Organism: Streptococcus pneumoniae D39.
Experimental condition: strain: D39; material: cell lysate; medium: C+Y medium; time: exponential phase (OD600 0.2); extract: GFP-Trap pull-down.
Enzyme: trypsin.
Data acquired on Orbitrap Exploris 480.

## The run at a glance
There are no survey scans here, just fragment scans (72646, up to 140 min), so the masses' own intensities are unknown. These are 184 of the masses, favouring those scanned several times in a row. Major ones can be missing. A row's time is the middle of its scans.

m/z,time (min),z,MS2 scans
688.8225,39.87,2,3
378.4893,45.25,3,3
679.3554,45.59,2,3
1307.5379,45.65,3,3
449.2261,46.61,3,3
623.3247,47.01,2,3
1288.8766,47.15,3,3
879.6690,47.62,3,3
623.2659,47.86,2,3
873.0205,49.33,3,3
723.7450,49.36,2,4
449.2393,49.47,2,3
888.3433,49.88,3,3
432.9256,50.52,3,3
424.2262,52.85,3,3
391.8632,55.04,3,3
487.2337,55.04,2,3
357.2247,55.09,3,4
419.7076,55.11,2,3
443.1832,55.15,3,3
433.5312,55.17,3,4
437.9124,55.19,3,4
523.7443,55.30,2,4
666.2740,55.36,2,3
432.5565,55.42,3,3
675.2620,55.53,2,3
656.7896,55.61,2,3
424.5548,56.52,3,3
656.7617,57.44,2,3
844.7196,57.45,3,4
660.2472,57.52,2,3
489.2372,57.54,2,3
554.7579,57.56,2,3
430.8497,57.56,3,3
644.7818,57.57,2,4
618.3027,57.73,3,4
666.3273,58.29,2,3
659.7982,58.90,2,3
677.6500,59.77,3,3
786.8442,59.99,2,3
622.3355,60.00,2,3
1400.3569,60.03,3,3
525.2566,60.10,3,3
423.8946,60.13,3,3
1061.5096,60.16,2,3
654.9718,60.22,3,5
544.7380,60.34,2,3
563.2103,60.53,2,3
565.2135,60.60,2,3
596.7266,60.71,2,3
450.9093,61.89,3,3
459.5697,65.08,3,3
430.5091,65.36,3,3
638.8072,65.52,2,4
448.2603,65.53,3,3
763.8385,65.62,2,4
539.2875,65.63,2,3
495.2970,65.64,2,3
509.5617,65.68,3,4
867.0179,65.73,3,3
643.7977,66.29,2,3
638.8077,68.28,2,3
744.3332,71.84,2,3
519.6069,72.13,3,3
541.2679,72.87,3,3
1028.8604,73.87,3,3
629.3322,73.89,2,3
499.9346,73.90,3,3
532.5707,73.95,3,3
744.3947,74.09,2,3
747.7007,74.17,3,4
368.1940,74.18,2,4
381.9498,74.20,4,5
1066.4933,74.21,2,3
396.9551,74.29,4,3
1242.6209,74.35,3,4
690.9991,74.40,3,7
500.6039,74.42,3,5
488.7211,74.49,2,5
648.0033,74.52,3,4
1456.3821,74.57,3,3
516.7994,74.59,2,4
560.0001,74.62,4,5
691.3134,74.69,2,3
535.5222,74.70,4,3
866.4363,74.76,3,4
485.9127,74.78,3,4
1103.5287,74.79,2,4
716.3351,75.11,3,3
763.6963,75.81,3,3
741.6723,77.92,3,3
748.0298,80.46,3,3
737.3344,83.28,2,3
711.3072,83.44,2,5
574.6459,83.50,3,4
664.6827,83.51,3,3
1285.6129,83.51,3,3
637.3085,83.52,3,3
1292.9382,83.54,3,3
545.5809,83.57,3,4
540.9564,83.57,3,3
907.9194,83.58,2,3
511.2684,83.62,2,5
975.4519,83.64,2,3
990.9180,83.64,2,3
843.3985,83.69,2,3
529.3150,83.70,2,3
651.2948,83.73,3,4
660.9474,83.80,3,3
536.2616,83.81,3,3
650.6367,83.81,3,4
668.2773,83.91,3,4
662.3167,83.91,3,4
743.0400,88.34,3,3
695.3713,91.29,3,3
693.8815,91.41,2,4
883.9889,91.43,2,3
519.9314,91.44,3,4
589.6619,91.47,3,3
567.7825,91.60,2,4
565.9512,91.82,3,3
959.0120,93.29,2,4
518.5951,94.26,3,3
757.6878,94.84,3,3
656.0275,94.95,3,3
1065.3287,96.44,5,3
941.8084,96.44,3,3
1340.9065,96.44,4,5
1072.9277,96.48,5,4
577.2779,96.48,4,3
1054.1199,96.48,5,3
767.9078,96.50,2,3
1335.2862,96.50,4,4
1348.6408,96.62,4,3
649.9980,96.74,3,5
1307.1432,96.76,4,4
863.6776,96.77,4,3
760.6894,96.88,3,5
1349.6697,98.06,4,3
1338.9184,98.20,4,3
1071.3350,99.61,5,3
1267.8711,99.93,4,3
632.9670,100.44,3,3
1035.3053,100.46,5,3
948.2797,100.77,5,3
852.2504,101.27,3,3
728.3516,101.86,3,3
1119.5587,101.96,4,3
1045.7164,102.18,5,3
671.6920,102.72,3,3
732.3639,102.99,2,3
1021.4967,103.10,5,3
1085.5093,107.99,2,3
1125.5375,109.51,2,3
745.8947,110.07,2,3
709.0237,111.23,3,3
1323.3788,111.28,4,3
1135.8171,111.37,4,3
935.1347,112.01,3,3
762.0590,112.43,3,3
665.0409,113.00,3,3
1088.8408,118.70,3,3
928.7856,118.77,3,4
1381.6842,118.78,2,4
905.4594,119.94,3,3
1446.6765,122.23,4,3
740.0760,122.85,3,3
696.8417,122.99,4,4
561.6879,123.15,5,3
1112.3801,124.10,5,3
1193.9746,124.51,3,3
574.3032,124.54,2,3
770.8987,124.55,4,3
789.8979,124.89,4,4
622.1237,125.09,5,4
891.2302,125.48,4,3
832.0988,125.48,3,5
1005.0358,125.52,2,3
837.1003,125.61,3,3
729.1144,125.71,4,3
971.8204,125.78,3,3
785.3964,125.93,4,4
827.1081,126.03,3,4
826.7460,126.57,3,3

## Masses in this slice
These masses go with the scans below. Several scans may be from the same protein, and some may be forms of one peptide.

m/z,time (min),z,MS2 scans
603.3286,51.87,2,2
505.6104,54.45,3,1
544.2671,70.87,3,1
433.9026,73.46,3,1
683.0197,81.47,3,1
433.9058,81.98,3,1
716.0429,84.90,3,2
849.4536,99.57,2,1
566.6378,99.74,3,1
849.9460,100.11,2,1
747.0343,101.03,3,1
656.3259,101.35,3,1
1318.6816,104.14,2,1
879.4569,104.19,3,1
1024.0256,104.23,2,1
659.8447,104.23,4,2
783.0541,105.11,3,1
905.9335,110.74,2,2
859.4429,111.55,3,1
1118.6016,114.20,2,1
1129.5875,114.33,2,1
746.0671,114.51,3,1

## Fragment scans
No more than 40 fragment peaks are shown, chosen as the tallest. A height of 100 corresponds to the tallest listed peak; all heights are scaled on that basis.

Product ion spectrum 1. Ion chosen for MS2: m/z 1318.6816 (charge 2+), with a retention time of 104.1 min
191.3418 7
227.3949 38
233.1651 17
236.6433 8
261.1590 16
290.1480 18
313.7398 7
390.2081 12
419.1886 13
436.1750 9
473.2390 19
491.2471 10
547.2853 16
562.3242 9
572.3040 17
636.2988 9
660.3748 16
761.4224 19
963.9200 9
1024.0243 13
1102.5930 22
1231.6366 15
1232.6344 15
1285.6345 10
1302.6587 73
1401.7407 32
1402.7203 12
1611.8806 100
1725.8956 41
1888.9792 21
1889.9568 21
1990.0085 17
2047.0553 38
Leading candidate: FIETVGTYNPLVAENQVTLKEDR
Confidence: 99%
From: Small ribosomal subunit protein bS16 (rpsP, Q04LD0)
Fragment matches:
1611.8806,y14
1302.6587,y11
1725.8956,y15
2047.0553,y18
1401.7407,y12
1102.5930,y9
1888.9792,y16
473.2390,b4-18
761.4224,y6
290.1480,y2
1990.0085,y17
233.1651,a2
572.3040,b5-18
261.1590,b2
547.2853,y4
660.3748,y5
1232.6344,y10 isotope
1231.6366,y10
1024.0243,y18^2+
419.1886,y3
390.2081,b3
491.2471,b4
1285.6345,y11-17

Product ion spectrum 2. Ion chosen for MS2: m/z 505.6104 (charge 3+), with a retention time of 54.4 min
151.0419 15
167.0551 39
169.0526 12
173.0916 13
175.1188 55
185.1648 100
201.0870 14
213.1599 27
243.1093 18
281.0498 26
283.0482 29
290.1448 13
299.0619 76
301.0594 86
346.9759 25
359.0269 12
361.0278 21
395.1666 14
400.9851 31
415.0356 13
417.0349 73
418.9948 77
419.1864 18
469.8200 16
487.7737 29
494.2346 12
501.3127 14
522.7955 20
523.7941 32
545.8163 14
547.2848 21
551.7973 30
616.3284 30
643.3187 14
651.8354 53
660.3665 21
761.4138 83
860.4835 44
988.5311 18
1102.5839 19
Compared with scan 1, this peptide measures about 1121.54 Da lighter. Recurring here: that scan's y2, y3, y4, y5, y6 and y9.
Leading candidate: LVAENQVTLKEDR
Confidence: 99%
From: Small ribosomal subunit protein bS16 (rpsP, Q04LD0)
Fragment matches:
185.1648,a2
761.4138,y6
175.1188,y1
651.8354,y11^2+
860.4835,y7
551.7973,y9^2+
213.1599,b2
547.2848,y4
660.3665,y5
1102.5839,y9
419.1864,y3
988.5311,y8
243.1093,internal-NQ
643.3187,y11-17^2+
201.0870,internal-AE
173.0916,internal-AE-28
290.1448,y2

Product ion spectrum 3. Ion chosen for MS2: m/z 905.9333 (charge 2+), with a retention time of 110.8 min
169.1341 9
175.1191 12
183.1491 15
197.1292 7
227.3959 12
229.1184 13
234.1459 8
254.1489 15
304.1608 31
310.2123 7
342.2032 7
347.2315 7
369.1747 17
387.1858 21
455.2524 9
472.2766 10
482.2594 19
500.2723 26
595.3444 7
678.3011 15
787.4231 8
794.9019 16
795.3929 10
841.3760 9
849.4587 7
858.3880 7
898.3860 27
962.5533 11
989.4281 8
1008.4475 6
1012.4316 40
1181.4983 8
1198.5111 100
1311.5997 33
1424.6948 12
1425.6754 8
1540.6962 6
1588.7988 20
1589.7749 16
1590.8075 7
Leading candidate: GTIDLIWNGYSATDER
Confidence: 99%
From: Amino acid ABC transporter, amino acid-binding protein (aatB, A0A0H2ZLG0)
Fragment matches:
1198.5111,y10
1012.4316,y9
1311.5997,y11
304.1608,y2
898.3860,y8
500.2723,b5
387.1858,b4
482.2594,b5-18
369.1747,b4-18
678.3011,y6
254.1489,b3-18
229.1184,internal-ID
175.1191,y1
1424.6948,y12
472.2766,a5
841.3760,y7
1181.4983,y10-17
342.2032,internal-IDL
595.3444,b6-18

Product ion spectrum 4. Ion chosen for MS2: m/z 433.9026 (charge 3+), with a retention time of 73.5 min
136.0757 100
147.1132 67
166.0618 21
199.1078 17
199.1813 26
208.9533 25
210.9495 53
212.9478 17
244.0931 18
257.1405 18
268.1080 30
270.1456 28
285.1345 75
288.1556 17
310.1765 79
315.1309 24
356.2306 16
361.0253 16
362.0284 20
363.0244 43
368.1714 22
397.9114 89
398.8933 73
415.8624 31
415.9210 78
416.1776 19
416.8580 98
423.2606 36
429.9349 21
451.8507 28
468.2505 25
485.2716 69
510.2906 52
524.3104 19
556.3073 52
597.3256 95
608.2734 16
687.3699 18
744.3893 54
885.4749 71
Leading candidate: KINEAFSSLYK
Confidence: 99%
From: Amino acid ABC transporter, amino acid-binding protein (aatB, A0A0H2ZLG0)
Fragment matches:
136.0757,imm Y
597.3256,y5
310.1765,y2
485.2716,b4
147.1132,y1
744.3893,y6
556.3073,b5
510.2906,y4
423.2606,y3
270.1456,b5-17^2+
468.2505,b4-17
315.1309,internal-NEA
244.0931,internal-NE
288.1556,internal-SSL
356.2306,b3

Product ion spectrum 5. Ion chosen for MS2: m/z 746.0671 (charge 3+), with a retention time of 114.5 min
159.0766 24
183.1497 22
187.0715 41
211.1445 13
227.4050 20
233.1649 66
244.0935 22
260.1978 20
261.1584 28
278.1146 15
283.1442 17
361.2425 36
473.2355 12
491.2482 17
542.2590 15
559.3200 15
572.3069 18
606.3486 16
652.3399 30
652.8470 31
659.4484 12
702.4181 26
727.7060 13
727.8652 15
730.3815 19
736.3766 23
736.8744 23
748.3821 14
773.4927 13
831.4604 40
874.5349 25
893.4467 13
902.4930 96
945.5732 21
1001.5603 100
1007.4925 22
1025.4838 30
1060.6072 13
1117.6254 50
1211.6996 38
Against scan 1, this peptide measures about 400.17 Da lighter. The peaks in common include that scan's b2 and b4. Moved by the same mass: scan 1's y5 to 260.1978 (y2 here), y9 to 702.4181 (y6 here), y10 to 831.4604 (y7 here), y11 to 902.4930 (y8 here), y12 to 1001.5603 (y9 here).
Leading candidate: FIETVGTYNPLVAENQVTLK
Confidence: 99%
From: Small ribosomal subunit protein bS16 (rpsP, Q04LD0)
Fragment matches:
1001.5603,y9
902.4930,y8
233.1649,a2
831.4604,y7
1211.6996,y11
361.2425,y3
1025.4838,b9
261.1584,b2
702.4181,y6
159.0766,internal-GT
244.0935,internal-EN
1007.4925,b9-18
183.1497,internal-PL-28
260.1978,y2
730.3815,b7-18
572.3069,b5-18
491.2482,b4
606.3486,y11^2+
278.1146,internal-YN
748.3821,b7
893.4467,b8-18
211.1445,internal-PL
473.2355,b4-18

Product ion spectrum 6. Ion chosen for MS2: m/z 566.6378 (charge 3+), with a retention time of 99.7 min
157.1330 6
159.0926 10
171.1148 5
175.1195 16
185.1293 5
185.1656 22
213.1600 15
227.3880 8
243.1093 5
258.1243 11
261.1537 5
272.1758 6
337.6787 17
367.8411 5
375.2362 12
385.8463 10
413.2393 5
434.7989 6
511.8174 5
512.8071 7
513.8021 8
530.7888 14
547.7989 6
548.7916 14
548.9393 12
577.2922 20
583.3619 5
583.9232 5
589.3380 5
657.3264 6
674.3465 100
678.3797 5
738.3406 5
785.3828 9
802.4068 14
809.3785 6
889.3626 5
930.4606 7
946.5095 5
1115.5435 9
Leading candidate: VLAWLANGAQPSDTVR
Confidence: 99%
From: Small ribosomal subunit protein bS16 (rpsP, Q04LD0)
Fragment matches:
674.3465,y6
185.1656,a2
577.2922,y5
337.6787,y6^2+
175.1195,y1
213.1600,b2
802.4068,y7
375.2362,y3
258.1243,internal-AW
159.0926,imm W
1115.5435,y11
785.3828,y7-17
930.4606,y9
157.1330,internal-LA-28
657.3264,y6-17
583.3619,b5
185.1293,internal-LA
243.1093,internal-ANG

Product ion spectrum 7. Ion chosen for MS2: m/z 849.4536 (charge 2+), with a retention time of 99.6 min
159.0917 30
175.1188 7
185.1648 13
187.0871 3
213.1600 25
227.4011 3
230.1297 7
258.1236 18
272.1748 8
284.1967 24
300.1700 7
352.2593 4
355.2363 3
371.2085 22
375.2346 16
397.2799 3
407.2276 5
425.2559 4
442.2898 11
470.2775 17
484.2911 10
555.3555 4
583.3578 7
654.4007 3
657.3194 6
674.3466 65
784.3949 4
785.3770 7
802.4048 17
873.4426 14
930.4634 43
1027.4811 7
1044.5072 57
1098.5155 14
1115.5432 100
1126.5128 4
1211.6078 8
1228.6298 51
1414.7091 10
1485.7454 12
Same neutral mass as scan 6, in a different charge state and at about the same time. Recurring here: that scan's b2, b5, y1, y3, y6, y7, y9 and y11.
Leading candidate: VLAWLANGAQPSDTVR
Confidence: 99%
From: Small ribosomal subunit protein bS16 (rpsP, Q04LD0)
Fragment matches:
1115.5432,y11
674.3466,y6
1044.5072,y10
1228.6298,y12
930.4634,y9
159.0917,imm W
213.1600,b2
284.1967,b3
371.2085,internal-LAW
258.1236,internal-AW
470.2775,b4
802.4048,y7
375.2346,y3
873.4426,y8
1098.5155,y11-17
185.1648,a2
1485.7454,y14
1414.7091,y13
484.2911,internal-LAWL
1211.6078,y12-17
272.1748,internal-WL-28
1027.4811,y10-17
230.1297,internal-AW-28
300.1700,internal-WL
785.3770,y7-17
175.1188,y1
583.3578,b5
657.3194,y6-17
784.3949,y7-18
654.4007,b6

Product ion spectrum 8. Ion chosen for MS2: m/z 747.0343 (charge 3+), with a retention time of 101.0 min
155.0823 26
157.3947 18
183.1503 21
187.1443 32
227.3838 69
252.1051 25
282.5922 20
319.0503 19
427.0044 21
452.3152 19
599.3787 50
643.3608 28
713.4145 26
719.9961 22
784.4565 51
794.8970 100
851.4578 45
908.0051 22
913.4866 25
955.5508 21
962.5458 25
Leading candidate: TLGAQAGSSGYADFEANPEILK
Confidence: 60%
Competing matches: something else (40%)
From: Amino acid ABC transporter, amino acid-binding protein (aatB, A0A0H2ZLG0), if the peptide is right
Fragment matches:
784.4565,y7
599.3787,y5
187.1443,y3^2+
713.4145,y6
913.4866,y8

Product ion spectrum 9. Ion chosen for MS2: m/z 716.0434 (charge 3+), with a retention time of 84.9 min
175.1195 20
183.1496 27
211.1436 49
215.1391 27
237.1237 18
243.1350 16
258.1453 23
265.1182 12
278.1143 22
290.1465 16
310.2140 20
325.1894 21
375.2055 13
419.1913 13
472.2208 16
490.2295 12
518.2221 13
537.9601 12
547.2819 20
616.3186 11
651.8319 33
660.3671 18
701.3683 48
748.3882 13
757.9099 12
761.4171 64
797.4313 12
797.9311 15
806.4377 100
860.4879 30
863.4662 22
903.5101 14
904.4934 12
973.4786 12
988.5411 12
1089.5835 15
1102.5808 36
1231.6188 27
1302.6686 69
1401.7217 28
Against scan 1, the neutral mass is about 490.24 Da lighter. Recurring here: scan 1's y3, y4, y5, y6, y9, y10, y11 and y12.
Leading candidate: VGTYNPLVAENQVTLKEDR
Confidence: 99%
From: Small ribosomal subunit protein bS16 (rpsP, Q04LD0)
Fragment matches:
806.4377,y14^2+
1302.6686,y11
761.4171,y6
211.1436,internal-PL
701.3683,y12^2+
1102.5808,y9
651.8319,y11^2+
860.4879,y7
1401.7217,y12
215.1391,internal-TL
1231.6188,y10
183.1496,internal-PL-28
258.1453,b3
278.1143,internal-YN
863.4662,y15^2+
325.1894,internal-NPL
310.2140,internal-PLV
175.1195,y1
547.2819,y4
660.3671,y5
237.1237,internal-TY-28
290.1465,y2
797.9311,y14-17^2+
518.2221,b5-17
419.1913,y3
797.4313,y14-18^2+
265.1182,internal-TY
988.5411,y8
757.9099,y13^2+
616.3186,y10^2+

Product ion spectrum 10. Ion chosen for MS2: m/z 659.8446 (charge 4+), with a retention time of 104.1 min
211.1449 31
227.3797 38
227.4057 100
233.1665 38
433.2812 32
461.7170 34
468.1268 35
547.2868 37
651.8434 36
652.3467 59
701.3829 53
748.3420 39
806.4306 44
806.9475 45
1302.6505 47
Against scan 9, the neutral mass is about 490.24 Da heavier. Shared peaks include that scan's y4, y11, y11^2+, y12^2+ and y14^2+.
Leading candidate: FIETVGTYNPLVAENQVTLKEDR
Confidence: 60%
Competing matches: something else (40%)
From: Small ribosomal subunit protein bS16 (rpsP, Q04LD0), if the peptide is right
Fragment matches:
701.3829,y12^2+
1302.6505,y11
806.4306,y14^2+
233.1665,a2
547.2868,y4
651.8434,y11^2+

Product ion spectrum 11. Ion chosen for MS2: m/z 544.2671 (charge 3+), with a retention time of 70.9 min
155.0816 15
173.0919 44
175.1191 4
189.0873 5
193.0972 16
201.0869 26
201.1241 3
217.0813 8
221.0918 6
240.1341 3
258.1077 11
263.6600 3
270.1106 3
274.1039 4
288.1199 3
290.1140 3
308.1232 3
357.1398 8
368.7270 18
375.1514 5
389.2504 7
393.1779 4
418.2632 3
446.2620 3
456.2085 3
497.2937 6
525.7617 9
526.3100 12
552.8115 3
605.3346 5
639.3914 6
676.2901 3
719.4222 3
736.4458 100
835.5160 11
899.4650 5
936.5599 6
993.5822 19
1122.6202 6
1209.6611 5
Leading candidate: LDPGMAFGTGTHPTTK
Confidence: 60%
Competing matches: something else (40%)
From: Ribosomal protein L11 methyltransferase (prmA, Q04J12), if the peptide is right
Fragment matches:
899.4650,y9
446.2620,y4
201.1241,a2
Looks chimeric with: AEGYSEGTVPLHTLR, 3+, precursor 543.95. Ions: y1 175.1191, b2 201.0869, b3 258.1077, y3 389.2504, y4 526.3100, y5 639.3914, y6 736.4458, y7 835.5160, y8 936.5599, y9 993.5822, y10 1122.6202, y11 1209.6611

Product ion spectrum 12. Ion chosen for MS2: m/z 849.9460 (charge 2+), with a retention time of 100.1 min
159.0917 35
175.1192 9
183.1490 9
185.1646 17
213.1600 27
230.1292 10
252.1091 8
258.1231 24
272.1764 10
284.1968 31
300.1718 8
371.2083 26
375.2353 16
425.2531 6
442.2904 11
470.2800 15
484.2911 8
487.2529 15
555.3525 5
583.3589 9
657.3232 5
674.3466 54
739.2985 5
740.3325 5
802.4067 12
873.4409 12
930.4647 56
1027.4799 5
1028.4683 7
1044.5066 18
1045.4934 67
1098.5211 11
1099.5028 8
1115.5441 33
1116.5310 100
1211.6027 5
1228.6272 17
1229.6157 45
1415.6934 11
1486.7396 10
Relative to scan 7, this peptide measures about 0.98 Da heavier. Recurring here: scan 7's b4, b5, y1, y3, y6, y7, y8 and y9. Moved by the same mass: that scan's y10 to 1045.4934, y11 to 1116.5310, y12 to 1229.6157, y13 to 1415.6934, y14 to 1486.7396.
Leading candidate: VLAWLAN(deam)GAQPSDTVR
Confidence: 98%
From: Small ribosomal subunit protein bS16 (rpsP, Q04LD0)
Fragment matches:
1116.5310,y11
1045.4934,y10
930.4647,y9
674.3466,y6
1229.6157,y12
159.0917,imm W
284.1968,b3
213.1600,b2
371.2083,internal-LAW
258.1231,internal-AW
185.1646,a2
375.2353,y3
470.2800,b4
873.4409,y8
802.4067,y7
1415.6934,y13
1098.5211,y11-18
1486.7396,y14
230.1292,internal-AW-28
272.1764,internal-WL-28
175.1192,y1
583.3589,b5
300.1718,internal-WL
484.2911,internal-LAWL
1099.5028,y11-17
1028.4683,y10-17
1027.4799,y10-18
1211.6027,y12-18
657.3232,y6-17

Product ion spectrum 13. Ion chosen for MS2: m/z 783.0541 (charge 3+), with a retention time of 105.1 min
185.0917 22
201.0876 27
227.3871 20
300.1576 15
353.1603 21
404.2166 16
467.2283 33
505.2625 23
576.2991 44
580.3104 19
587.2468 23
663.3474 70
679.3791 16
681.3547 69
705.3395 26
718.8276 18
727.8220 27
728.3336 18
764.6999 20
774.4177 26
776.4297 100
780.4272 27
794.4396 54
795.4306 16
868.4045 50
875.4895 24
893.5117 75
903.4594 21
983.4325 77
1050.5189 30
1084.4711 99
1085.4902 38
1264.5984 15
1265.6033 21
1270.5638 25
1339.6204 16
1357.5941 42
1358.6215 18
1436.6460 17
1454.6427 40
Leading candidate: ITHDLTIVPSWTDYEATAGEK
Confidence: 99%
From: Ribosomal protein L11 methyltransferase (prmA, Q04J12)
Fragment matches:
776.4297,b7-18
1084.4711,y10
983.4325,y9
893.5117,b8
663.3474,b6-18
681.3547,b6
794.4396,b7
868.4045,y8
576.2991,y6
1357.5941,y12
1454.6427,y13
467.2283,b4
727.8220,y13^2+
201.0876,internal-EA
705.3395,y7
1270.5638,y11
875.4895,b8-18
505.2625,y5
587.2468,internal-PSWTD
185.0917,internal-PS
580.3104,b5
718.8276,y13-18^2+
1436.6460,y13-18
404.2166,y4

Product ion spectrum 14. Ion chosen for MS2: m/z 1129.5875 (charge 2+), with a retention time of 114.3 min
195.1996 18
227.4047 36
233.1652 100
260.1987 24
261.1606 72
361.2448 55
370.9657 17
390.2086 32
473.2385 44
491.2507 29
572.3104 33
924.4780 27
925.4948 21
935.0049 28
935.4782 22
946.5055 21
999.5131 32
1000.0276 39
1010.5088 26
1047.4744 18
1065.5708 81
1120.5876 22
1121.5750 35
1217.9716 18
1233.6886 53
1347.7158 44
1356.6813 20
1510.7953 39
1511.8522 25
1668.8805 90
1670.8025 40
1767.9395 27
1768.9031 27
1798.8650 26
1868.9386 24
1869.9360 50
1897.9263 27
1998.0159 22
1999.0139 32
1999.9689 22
Against scan 5, this peptide measures about 21.98 Da heavier. The peaks in common include scan 5's b2, b4, y2 and y3. Moved by the same mass: that scan's y8 to 924.4780, y11 to 1233.6886.
Leading candidate: FIETVGTYNPLVAENQVTLK, carrying a sodium ion in place of a proton (+21.982 Da) at an undetermined site
Confidence: 90%
From: Small ribosomal subunit protein bS16 (rpsP, Q04LD0)
Fragment matches:
233.1652,a2
1668.8805,y15
261.1606,b2
361.2448,y3
1233.6886,y11
1869.9360,a17
473.2385,b4-18
1347.7158,y12
1670.8025,b15
1510.7953,y13
572.3104,b5-18
999.5131,y18^2+
1999.0139,b18
390.2086,b3
491.2507,b4
935.0049,y17^2+
924.4780,y8
1897.9263,b17
1767.9395,y16
1798.8650,b16
260.1987,y2
1868.9386,y17
1120.5876,precursor-18^2+
1998.0159,y18

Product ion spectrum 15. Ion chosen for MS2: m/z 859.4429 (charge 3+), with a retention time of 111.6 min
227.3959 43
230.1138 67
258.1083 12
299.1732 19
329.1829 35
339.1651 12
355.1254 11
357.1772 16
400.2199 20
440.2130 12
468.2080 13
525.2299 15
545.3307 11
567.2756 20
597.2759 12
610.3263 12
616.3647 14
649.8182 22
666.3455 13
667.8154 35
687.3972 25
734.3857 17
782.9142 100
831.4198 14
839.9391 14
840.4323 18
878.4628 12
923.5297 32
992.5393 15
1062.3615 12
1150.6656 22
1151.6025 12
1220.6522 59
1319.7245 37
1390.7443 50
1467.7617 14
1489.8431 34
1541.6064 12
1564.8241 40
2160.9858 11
Leading candidate: VAQENIELNPGMENIHVAAGDLLK via the M+1 peak
Confidence: 85%
Competing matches: something else (15%)
From: Ribosomal protein L11 methyltransferase (prmA, Q04J12)
Fragment matches:
782.9142,y15^2+
1564.8241,y15
923.5297,y9
687.3972,y7
1150.6656,y11
299.1732,b3
734.3857,y14^2+
357.1772,internal-ENI
525.2299,b5-17
831.4198,y16-17^2+
839.9391,y16^2+
616.3647,y6
1467.7617,y14
339.1651,internal-ENI-18
545.3307,y5

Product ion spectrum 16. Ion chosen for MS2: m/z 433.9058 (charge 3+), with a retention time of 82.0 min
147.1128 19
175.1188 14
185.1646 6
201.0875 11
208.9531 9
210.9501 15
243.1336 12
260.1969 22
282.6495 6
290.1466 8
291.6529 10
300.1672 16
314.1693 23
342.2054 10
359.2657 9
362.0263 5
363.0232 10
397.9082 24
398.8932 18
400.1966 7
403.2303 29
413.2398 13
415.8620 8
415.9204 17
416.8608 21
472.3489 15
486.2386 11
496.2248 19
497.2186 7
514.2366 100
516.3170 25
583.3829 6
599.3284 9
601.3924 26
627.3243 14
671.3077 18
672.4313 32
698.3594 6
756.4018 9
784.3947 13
Leading candidate: NDRIDGLLIDR
Confidence: 85%
Competing matches: something else (15%)
From: Amino acid ABC transporter, amino acid-binding protein (aatB, A0A0H2ZLG0)
Fragment matches:
403.2303,y3
516.3170,y4
671.3077,b6
175.1188,y1
784.3947,b7
756.4018,a7
290.1466,y2

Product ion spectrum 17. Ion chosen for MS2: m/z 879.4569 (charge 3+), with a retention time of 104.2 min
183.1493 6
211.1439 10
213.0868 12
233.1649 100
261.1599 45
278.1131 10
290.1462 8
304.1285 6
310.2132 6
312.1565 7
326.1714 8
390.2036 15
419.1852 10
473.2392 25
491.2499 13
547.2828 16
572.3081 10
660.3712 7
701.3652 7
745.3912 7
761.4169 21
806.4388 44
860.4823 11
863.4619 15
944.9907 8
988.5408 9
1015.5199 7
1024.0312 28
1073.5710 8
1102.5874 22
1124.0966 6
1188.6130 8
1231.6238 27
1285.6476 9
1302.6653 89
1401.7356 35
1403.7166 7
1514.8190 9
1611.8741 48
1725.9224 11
The same neutral mass as scan 1, in a different charge state and at about the same time. Recurring here: scan 1's y6, y9, y10, y11, y12, y14, y15 and y18^2+.
Leading candidate: FIETVGTYNPLVAENQVTLKEDR
Confidence: 99%
From: Small ribosomal subunit protein bS16 (rpsP, Q04LD0)
Fragment matches:
233.1649,a2
1302.6653,y11
1611.8741,y14
261.1599,b2
806.4388,y14^2+
1401.7356,y12
1024.0312,y18^2+
1231.6238,y10
473.2392,b4-18
1102.5874,y9
761.4169,y6
547.2828,y4
390.2036,b3
863.4619,y15^2+
491.2499,b4
1725.9224,y15
860.4823,y7
419.1852,y3
211.1439,internal-PL
278.1131,internal-YN
572.3081,b5-18
988.5408,y8
1285.6476,y11-17
1514.8190,y13
290.1462,y2
1188.6130,y21^2+
944.9907,y16^2+
1073.5710,y19^2+
660.3712,y5
1015.5199,y18-17^2+
701.3652,y12^2+
1124.0966,y20^2+
183.1493,internal-PL-28
310.2132,internal-PLV

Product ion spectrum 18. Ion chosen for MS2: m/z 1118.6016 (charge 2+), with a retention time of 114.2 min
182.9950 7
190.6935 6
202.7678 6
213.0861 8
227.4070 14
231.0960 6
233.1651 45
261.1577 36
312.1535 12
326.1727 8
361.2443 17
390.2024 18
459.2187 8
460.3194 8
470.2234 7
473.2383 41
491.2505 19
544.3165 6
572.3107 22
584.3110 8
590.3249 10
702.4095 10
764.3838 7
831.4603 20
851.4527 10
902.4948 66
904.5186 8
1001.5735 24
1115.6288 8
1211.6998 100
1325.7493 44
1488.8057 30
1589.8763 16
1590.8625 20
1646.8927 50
Same neutral mass as scan 5, at another charge and at about the same time. Recurring here: that scan's b2, b4, y3, y6, y7, y8, y9 and y11.
Leading candidate: FIETVGTYNPLVAENQVTLK
Confidence: 99%
From: Small ribosomal subunit protein bS16 (rpsP, Q04LD0)
Fragment matches:
1211.6998,y11
902.4948,y8
1646.8927,y15
233.1651,a2
1325.7493,y12
473.2383,b4-18
261.1577,b2
1488.8057,y13
1001.5735,y9
572.3107,b5-18
831.4603,y7
491.2505,b4
390.2024,b3
361.2443,y3
1589.8763,y14
590.3249,b5
702.4095,y6
460.3194,y4
213.0861,internal-ET-18
231.0960,internal-ET

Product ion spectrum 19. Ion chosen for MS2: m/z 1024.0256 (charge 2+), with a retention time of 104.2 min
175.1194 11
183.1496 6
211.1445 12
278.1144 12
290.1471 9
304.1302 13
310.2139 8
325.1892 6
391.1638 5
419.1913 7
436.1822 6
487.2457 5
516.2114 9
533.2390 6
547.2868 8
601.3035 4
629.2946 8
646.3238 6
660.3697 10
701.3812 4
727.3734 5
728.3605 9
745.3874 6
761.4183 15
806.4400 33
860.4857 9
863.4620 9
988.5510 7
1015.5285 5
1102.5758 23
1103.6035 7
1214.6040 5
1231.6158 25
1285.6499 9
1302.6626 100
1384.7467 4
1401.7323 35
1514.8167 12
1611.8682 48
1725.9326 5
Compared with scan 9, this peptide measures about 99.07 Da lighter. Recurring here: that scan's y8, y9, y10, y11, y12, y12^2+, y14^2+ and y15^2+.
Leading candidate: GTYNPLVAENQVTLKEDR
Confidence: 99%
From: Small ribosomal subunit protein bS16 (rpsP, Q04LD0)
Fragment matches:
1302.6626,y11
1611.8682,y14
1401.7323,y12
806.4400,y14^2+
1231.6158,y10
1102.5758,y9
761.4183,y6
304.1302,b3-18
1514.8167,y13
211.1445,internal-PL
278.1144,internal-YN
175.1194,y1
660.3697,y5
863.4620,y15^2+
516.2114,b5-17
290.1471,y2
1285.6499,y11-17
728.3605,b7-17
860.4857,y7
310.2139,internal-PLV
547.2868,y4
629.2946,b6-17
988.5510,y8
419.1913,y3
745.3874,b7
646.3238,b6
183.1496,internal-PL-28
533.2390,b5
436.1822,b4
325.1892,internal-NPL
727.3734,b7-18
1214.6040,y10-17
1725.9326,y15
1015.5285,precursor-17^2+
701.3812,y12^2+

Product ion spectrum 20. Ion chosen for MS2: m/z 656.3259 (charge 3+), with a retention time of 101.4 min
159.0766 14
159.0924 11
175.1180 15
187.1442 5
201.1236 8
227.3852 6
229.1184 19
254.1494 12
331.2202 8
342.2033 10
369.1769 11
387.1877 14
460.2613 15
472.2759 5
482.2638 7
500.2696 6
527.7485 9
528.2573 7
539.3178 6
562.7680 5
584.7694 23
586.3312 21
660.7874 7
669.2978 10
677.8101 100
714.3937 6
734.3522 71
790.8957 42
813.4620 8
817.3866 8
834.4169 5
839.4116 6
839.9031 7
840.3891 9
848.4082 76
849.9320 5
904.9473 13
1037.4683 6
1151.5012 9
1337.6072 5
Relative to scan 3, this peptide measures about 156.10 Da heavier. The peaks in common include scan 3's b4, b5 and y1. Moved by the same mass: scan 3's y2 to 460.2613 (y3 here).
Leading candidate: GTIDLIWNGYSATDERR
Confidence: 99%
From: Amino acid ABC transporter, amino acid-binding protein (aatB, A0A0H2ZLG0)
Fragment matches:
677.8101,y11^2+
848.4082,y14^2+
734.3522,y12^2+
790.8957,y13^2+
584.7694,y10^2+
229.1184,internal-ID
175.1180,y1
460.2613,y3
159.0766,b2
387.1877,b4
904.9473,y15^2+
254.1494,b3-18
159.0924,imm W
369.1769,b4-18
669.2978,y11-17^2+
342.2033,internal-IDL
1151.5012,y10-17
527.7485,y9^2+
201.1236,internal-ID-28
331.2202,y2
817.3866,y7-17
839.9031,y14-17^2+
482.2638,b5-18
500.2696,b5
1037.4683,y9-17
839.4116,y14-18^2+
472.2759,a5

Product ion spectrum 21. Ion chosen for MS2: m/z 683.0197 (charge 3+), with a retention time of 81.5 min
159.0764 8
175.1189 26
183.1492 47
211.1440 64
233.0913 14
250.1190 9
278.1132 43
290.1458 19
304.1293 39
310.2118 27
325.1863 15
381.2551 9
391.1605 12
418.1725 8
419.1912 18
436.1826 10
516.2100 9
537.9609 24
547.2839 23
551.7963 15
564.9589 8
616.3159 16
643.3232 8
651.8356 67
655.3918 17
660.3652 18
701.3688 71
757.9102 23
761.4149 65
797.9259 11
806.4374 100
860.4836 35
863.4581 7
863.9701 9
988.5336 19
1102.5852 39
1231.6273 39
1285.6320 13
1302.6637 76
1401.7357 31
Same neutral mass as scan 19, in a different charge state, but 23 min earlier. Recurring here: scan 19's y8, y9, y10, y11, y12, y12^2+, y14^2+ and y15^2+.
Leading candidate: GTYNPLVAENQVTLKEDR
Confidence: 99%
From: Small ribosomal subunit protein bS16 (rpsP, Q04LD0)
Fragment matches:
806.4374,y14^2+
1302.6637,y11
701.3688,y12^2+
651.8356,y11^2+
761.4149,y6
211.1440,internal-PL
183.1492,internal-PL-28
278.1132,internal-YN
304.1293,b3-18
1102.5852,y9
1231.6273,y10
860.4836,y7
1401.7357,y12
310.2118,internal-PLV
175.1189,y1
547.2839,y4
757.9102,y13^2+
290.1458,y2
988.5336,y8
660.3652,y5
419.1912,y3
616.3159,y10^2+
325.1863,internal-NPL
551.7963,y9^2+
1285.6320,y11-17
797.9259,y14-17^2+
436.1826,b4
516.2100,b5-17
250.1190,internal-YN-28
643.3232,y11-17^2+
159.0764,b2
418.1725,b4-18
863.4581,y15^2+

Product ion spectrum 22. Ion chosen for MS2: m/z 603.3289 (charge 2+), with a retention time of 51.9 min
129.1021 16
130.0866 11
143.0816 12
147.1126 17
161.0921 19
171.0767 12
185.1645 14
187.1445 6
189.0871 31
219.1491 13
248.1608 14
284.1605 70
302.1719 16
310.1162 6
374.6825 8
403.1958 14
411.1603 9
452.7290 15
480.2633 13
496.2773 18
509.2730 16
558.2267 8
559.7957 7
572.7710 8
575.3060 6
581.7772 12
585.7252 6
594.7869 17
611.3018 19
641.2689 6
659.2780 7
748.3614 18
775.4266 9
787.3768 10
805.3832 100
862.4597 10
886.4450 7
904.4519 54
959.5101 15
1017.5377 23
Leading candidate: FVPSTVQTAQK
Confidence: 90%
From: Uncharacterized protein (SPD_0681, A0A0H2ZPM1)
Fragment matches:
147.1126,y1
129.1021,y1-18
959.5101,y9
480.2633,y9^2+
219.1491,a2
130.0866,y1-17
862.4597,y8
775.4266,y7
575.3060,y5
Looks chimeric with: STLVGHDTFTK, 2+, precursor 603.31. Ions: b2 189.0871, y2 248.1608, b3 302.1719, y4 496.2773, y5 611.3018, y6 748.3614, y7 805.3832, y8 904.4519, y9 1017.5377

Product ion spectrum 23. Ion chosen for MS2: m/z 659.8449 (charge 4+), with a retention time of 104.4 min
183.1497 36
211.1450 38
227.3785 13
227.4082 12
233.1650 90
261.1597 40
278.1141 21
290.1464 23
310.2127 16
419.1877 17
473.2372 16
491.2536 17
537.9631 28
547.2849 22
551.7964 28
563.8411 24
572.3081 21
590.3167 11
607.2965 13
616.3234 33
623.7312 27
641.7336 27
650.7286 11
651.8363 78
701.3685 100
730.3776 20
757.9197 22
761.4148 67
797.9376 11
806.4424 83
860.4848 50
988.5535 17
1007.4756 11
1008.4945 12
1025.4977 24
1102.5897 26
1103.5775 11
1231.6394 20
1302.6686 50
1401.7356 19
The same neutral mass as scan 17, in a different charge state and at about the same time. The peaks in common include scan 17's y7, y8, y9, y10, y11, y12, y12^2+ and y14^2+.
Leading candidate: FIETVGTYNPLVAENQVTLKEDR
Confidence: 99%
From: Small ribosomal subunit protein bS16 (rpsP, Q04LD0)
Fragment matches:
701.3685,y12^2+
233.1650,a2
806.4424,y14^2+
651.8363,y11^2+
761.4148,y6
1302.6686,y11
860.4848,y7
261.1597,b2
211.1450,internal-PL
183.1497,internal-PL-28
616.3234,y10^2+
537.9631,y14^3+
551.7964,y9^2+
1102.5897,y9
1025.4977,b9
290.1464,y2
547.2849,y4
757.9197,y13^2+
278.1141,internal-YN
572.3081,b5-18
730.3776,b7-18
1231.6394,y10
1401.7356,y12
988.5535,y8
419.1877,y3
491.2536,b4
310.2127,internal-PLV
473.2372,b4-18
797.9376,y14-17^2+
1007.4756,b9-18
590.3167,b5

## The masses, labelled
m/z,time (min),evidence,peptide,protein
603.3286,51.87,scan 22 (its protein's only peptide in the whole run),FVPSTVQTAQK,Uncharacterized protein (A0A0H2ZPM1) (rests on one peptide)
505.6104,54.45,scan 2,LVAENQVTLKEDR,rpsP
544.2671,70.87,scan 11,LDPGMAFGTGTHPTTK (uncertain),"prmA, if the peptide is right"
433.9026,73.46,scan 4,KINEAFSSLYK,aatB
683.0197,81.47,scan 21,GTYNPLVAENQVTLKEDR,rpsP
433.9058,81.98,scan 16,NDRIDGLLIDR,aatB
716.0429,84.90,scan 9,VGTYNPLVAENQVTLKEDR,rpsP
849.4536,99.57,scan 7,VLAWLANGAQPSDTVR,rpsP
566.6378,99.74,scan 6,VLAWLANGAQPSDTVR,rpsP
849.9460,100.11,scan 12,VLAWLAN(deam)GAQPSDTVR,rpsP
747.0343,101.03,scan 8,TLGAQAGSSGYADFEANPEILK (uncertain),"aatB, if the peptide is right"
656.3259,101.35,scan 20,GTIDLIWNGYSATDERR,aatB
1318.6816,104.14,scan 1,FIETVGTYNPLVAENQVTLKEDR,rpsP
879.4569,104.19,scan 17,FIETVGTYNPLVAENQVTLKEDR,rpsP
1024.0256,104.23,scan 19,GTYNPLVAENQVTLKEDR,rpsP
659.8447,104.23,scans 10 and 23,FIETVGTYNPLVAENQVTLKEDR,rpsP
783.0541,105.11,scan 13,ITHDLTIVPSWTDYEATAGEK,prmA
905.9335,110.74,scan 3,GTIDLIWNGYSATDER,aatB
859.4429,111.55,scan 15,VAQENIELNPGMENIHVAAGDLLK via the M+1 peak,prmA
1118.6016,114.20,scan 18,FIETVGTYNPLVAENQVTLK,rpsP
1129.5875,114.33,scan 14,FIETVGTYNPLVAENQVTLK + a sodium ion in place of a proton (+21.982 Da) (site open),rpsP
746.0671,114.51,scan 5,FIETVGTYNPLVAENQVTLK,rpsP

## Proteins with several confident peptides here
- Scans 1, 2, 5, 6, 7, 9, 12, 14, 17, 18, 19, 21 and 23: 6 peptides of Small ribosomal subunit protein bS16 (rpsP, Q04LD0). These scans cover residues 33-71 of its 90 residues. Scan 10 may belong here too.
- Scans 3, 4, 16 and 20: 4 peptides of Amino acid ABC transporter, amino acid-binding protein (aatB, A0A0H2ZLG0). These scans cover residues 97-113, 191-201 and 243-253 of its 278 residues. Scan 8 may belong here too.
- Scans 13 and 15: 2 peptides of Ribosomal protein L11 methyltransferase (prmA, Q04J12). These scans cover residues 119-139 and 208-231 of its 316 residues. Scan 11 may belong here too.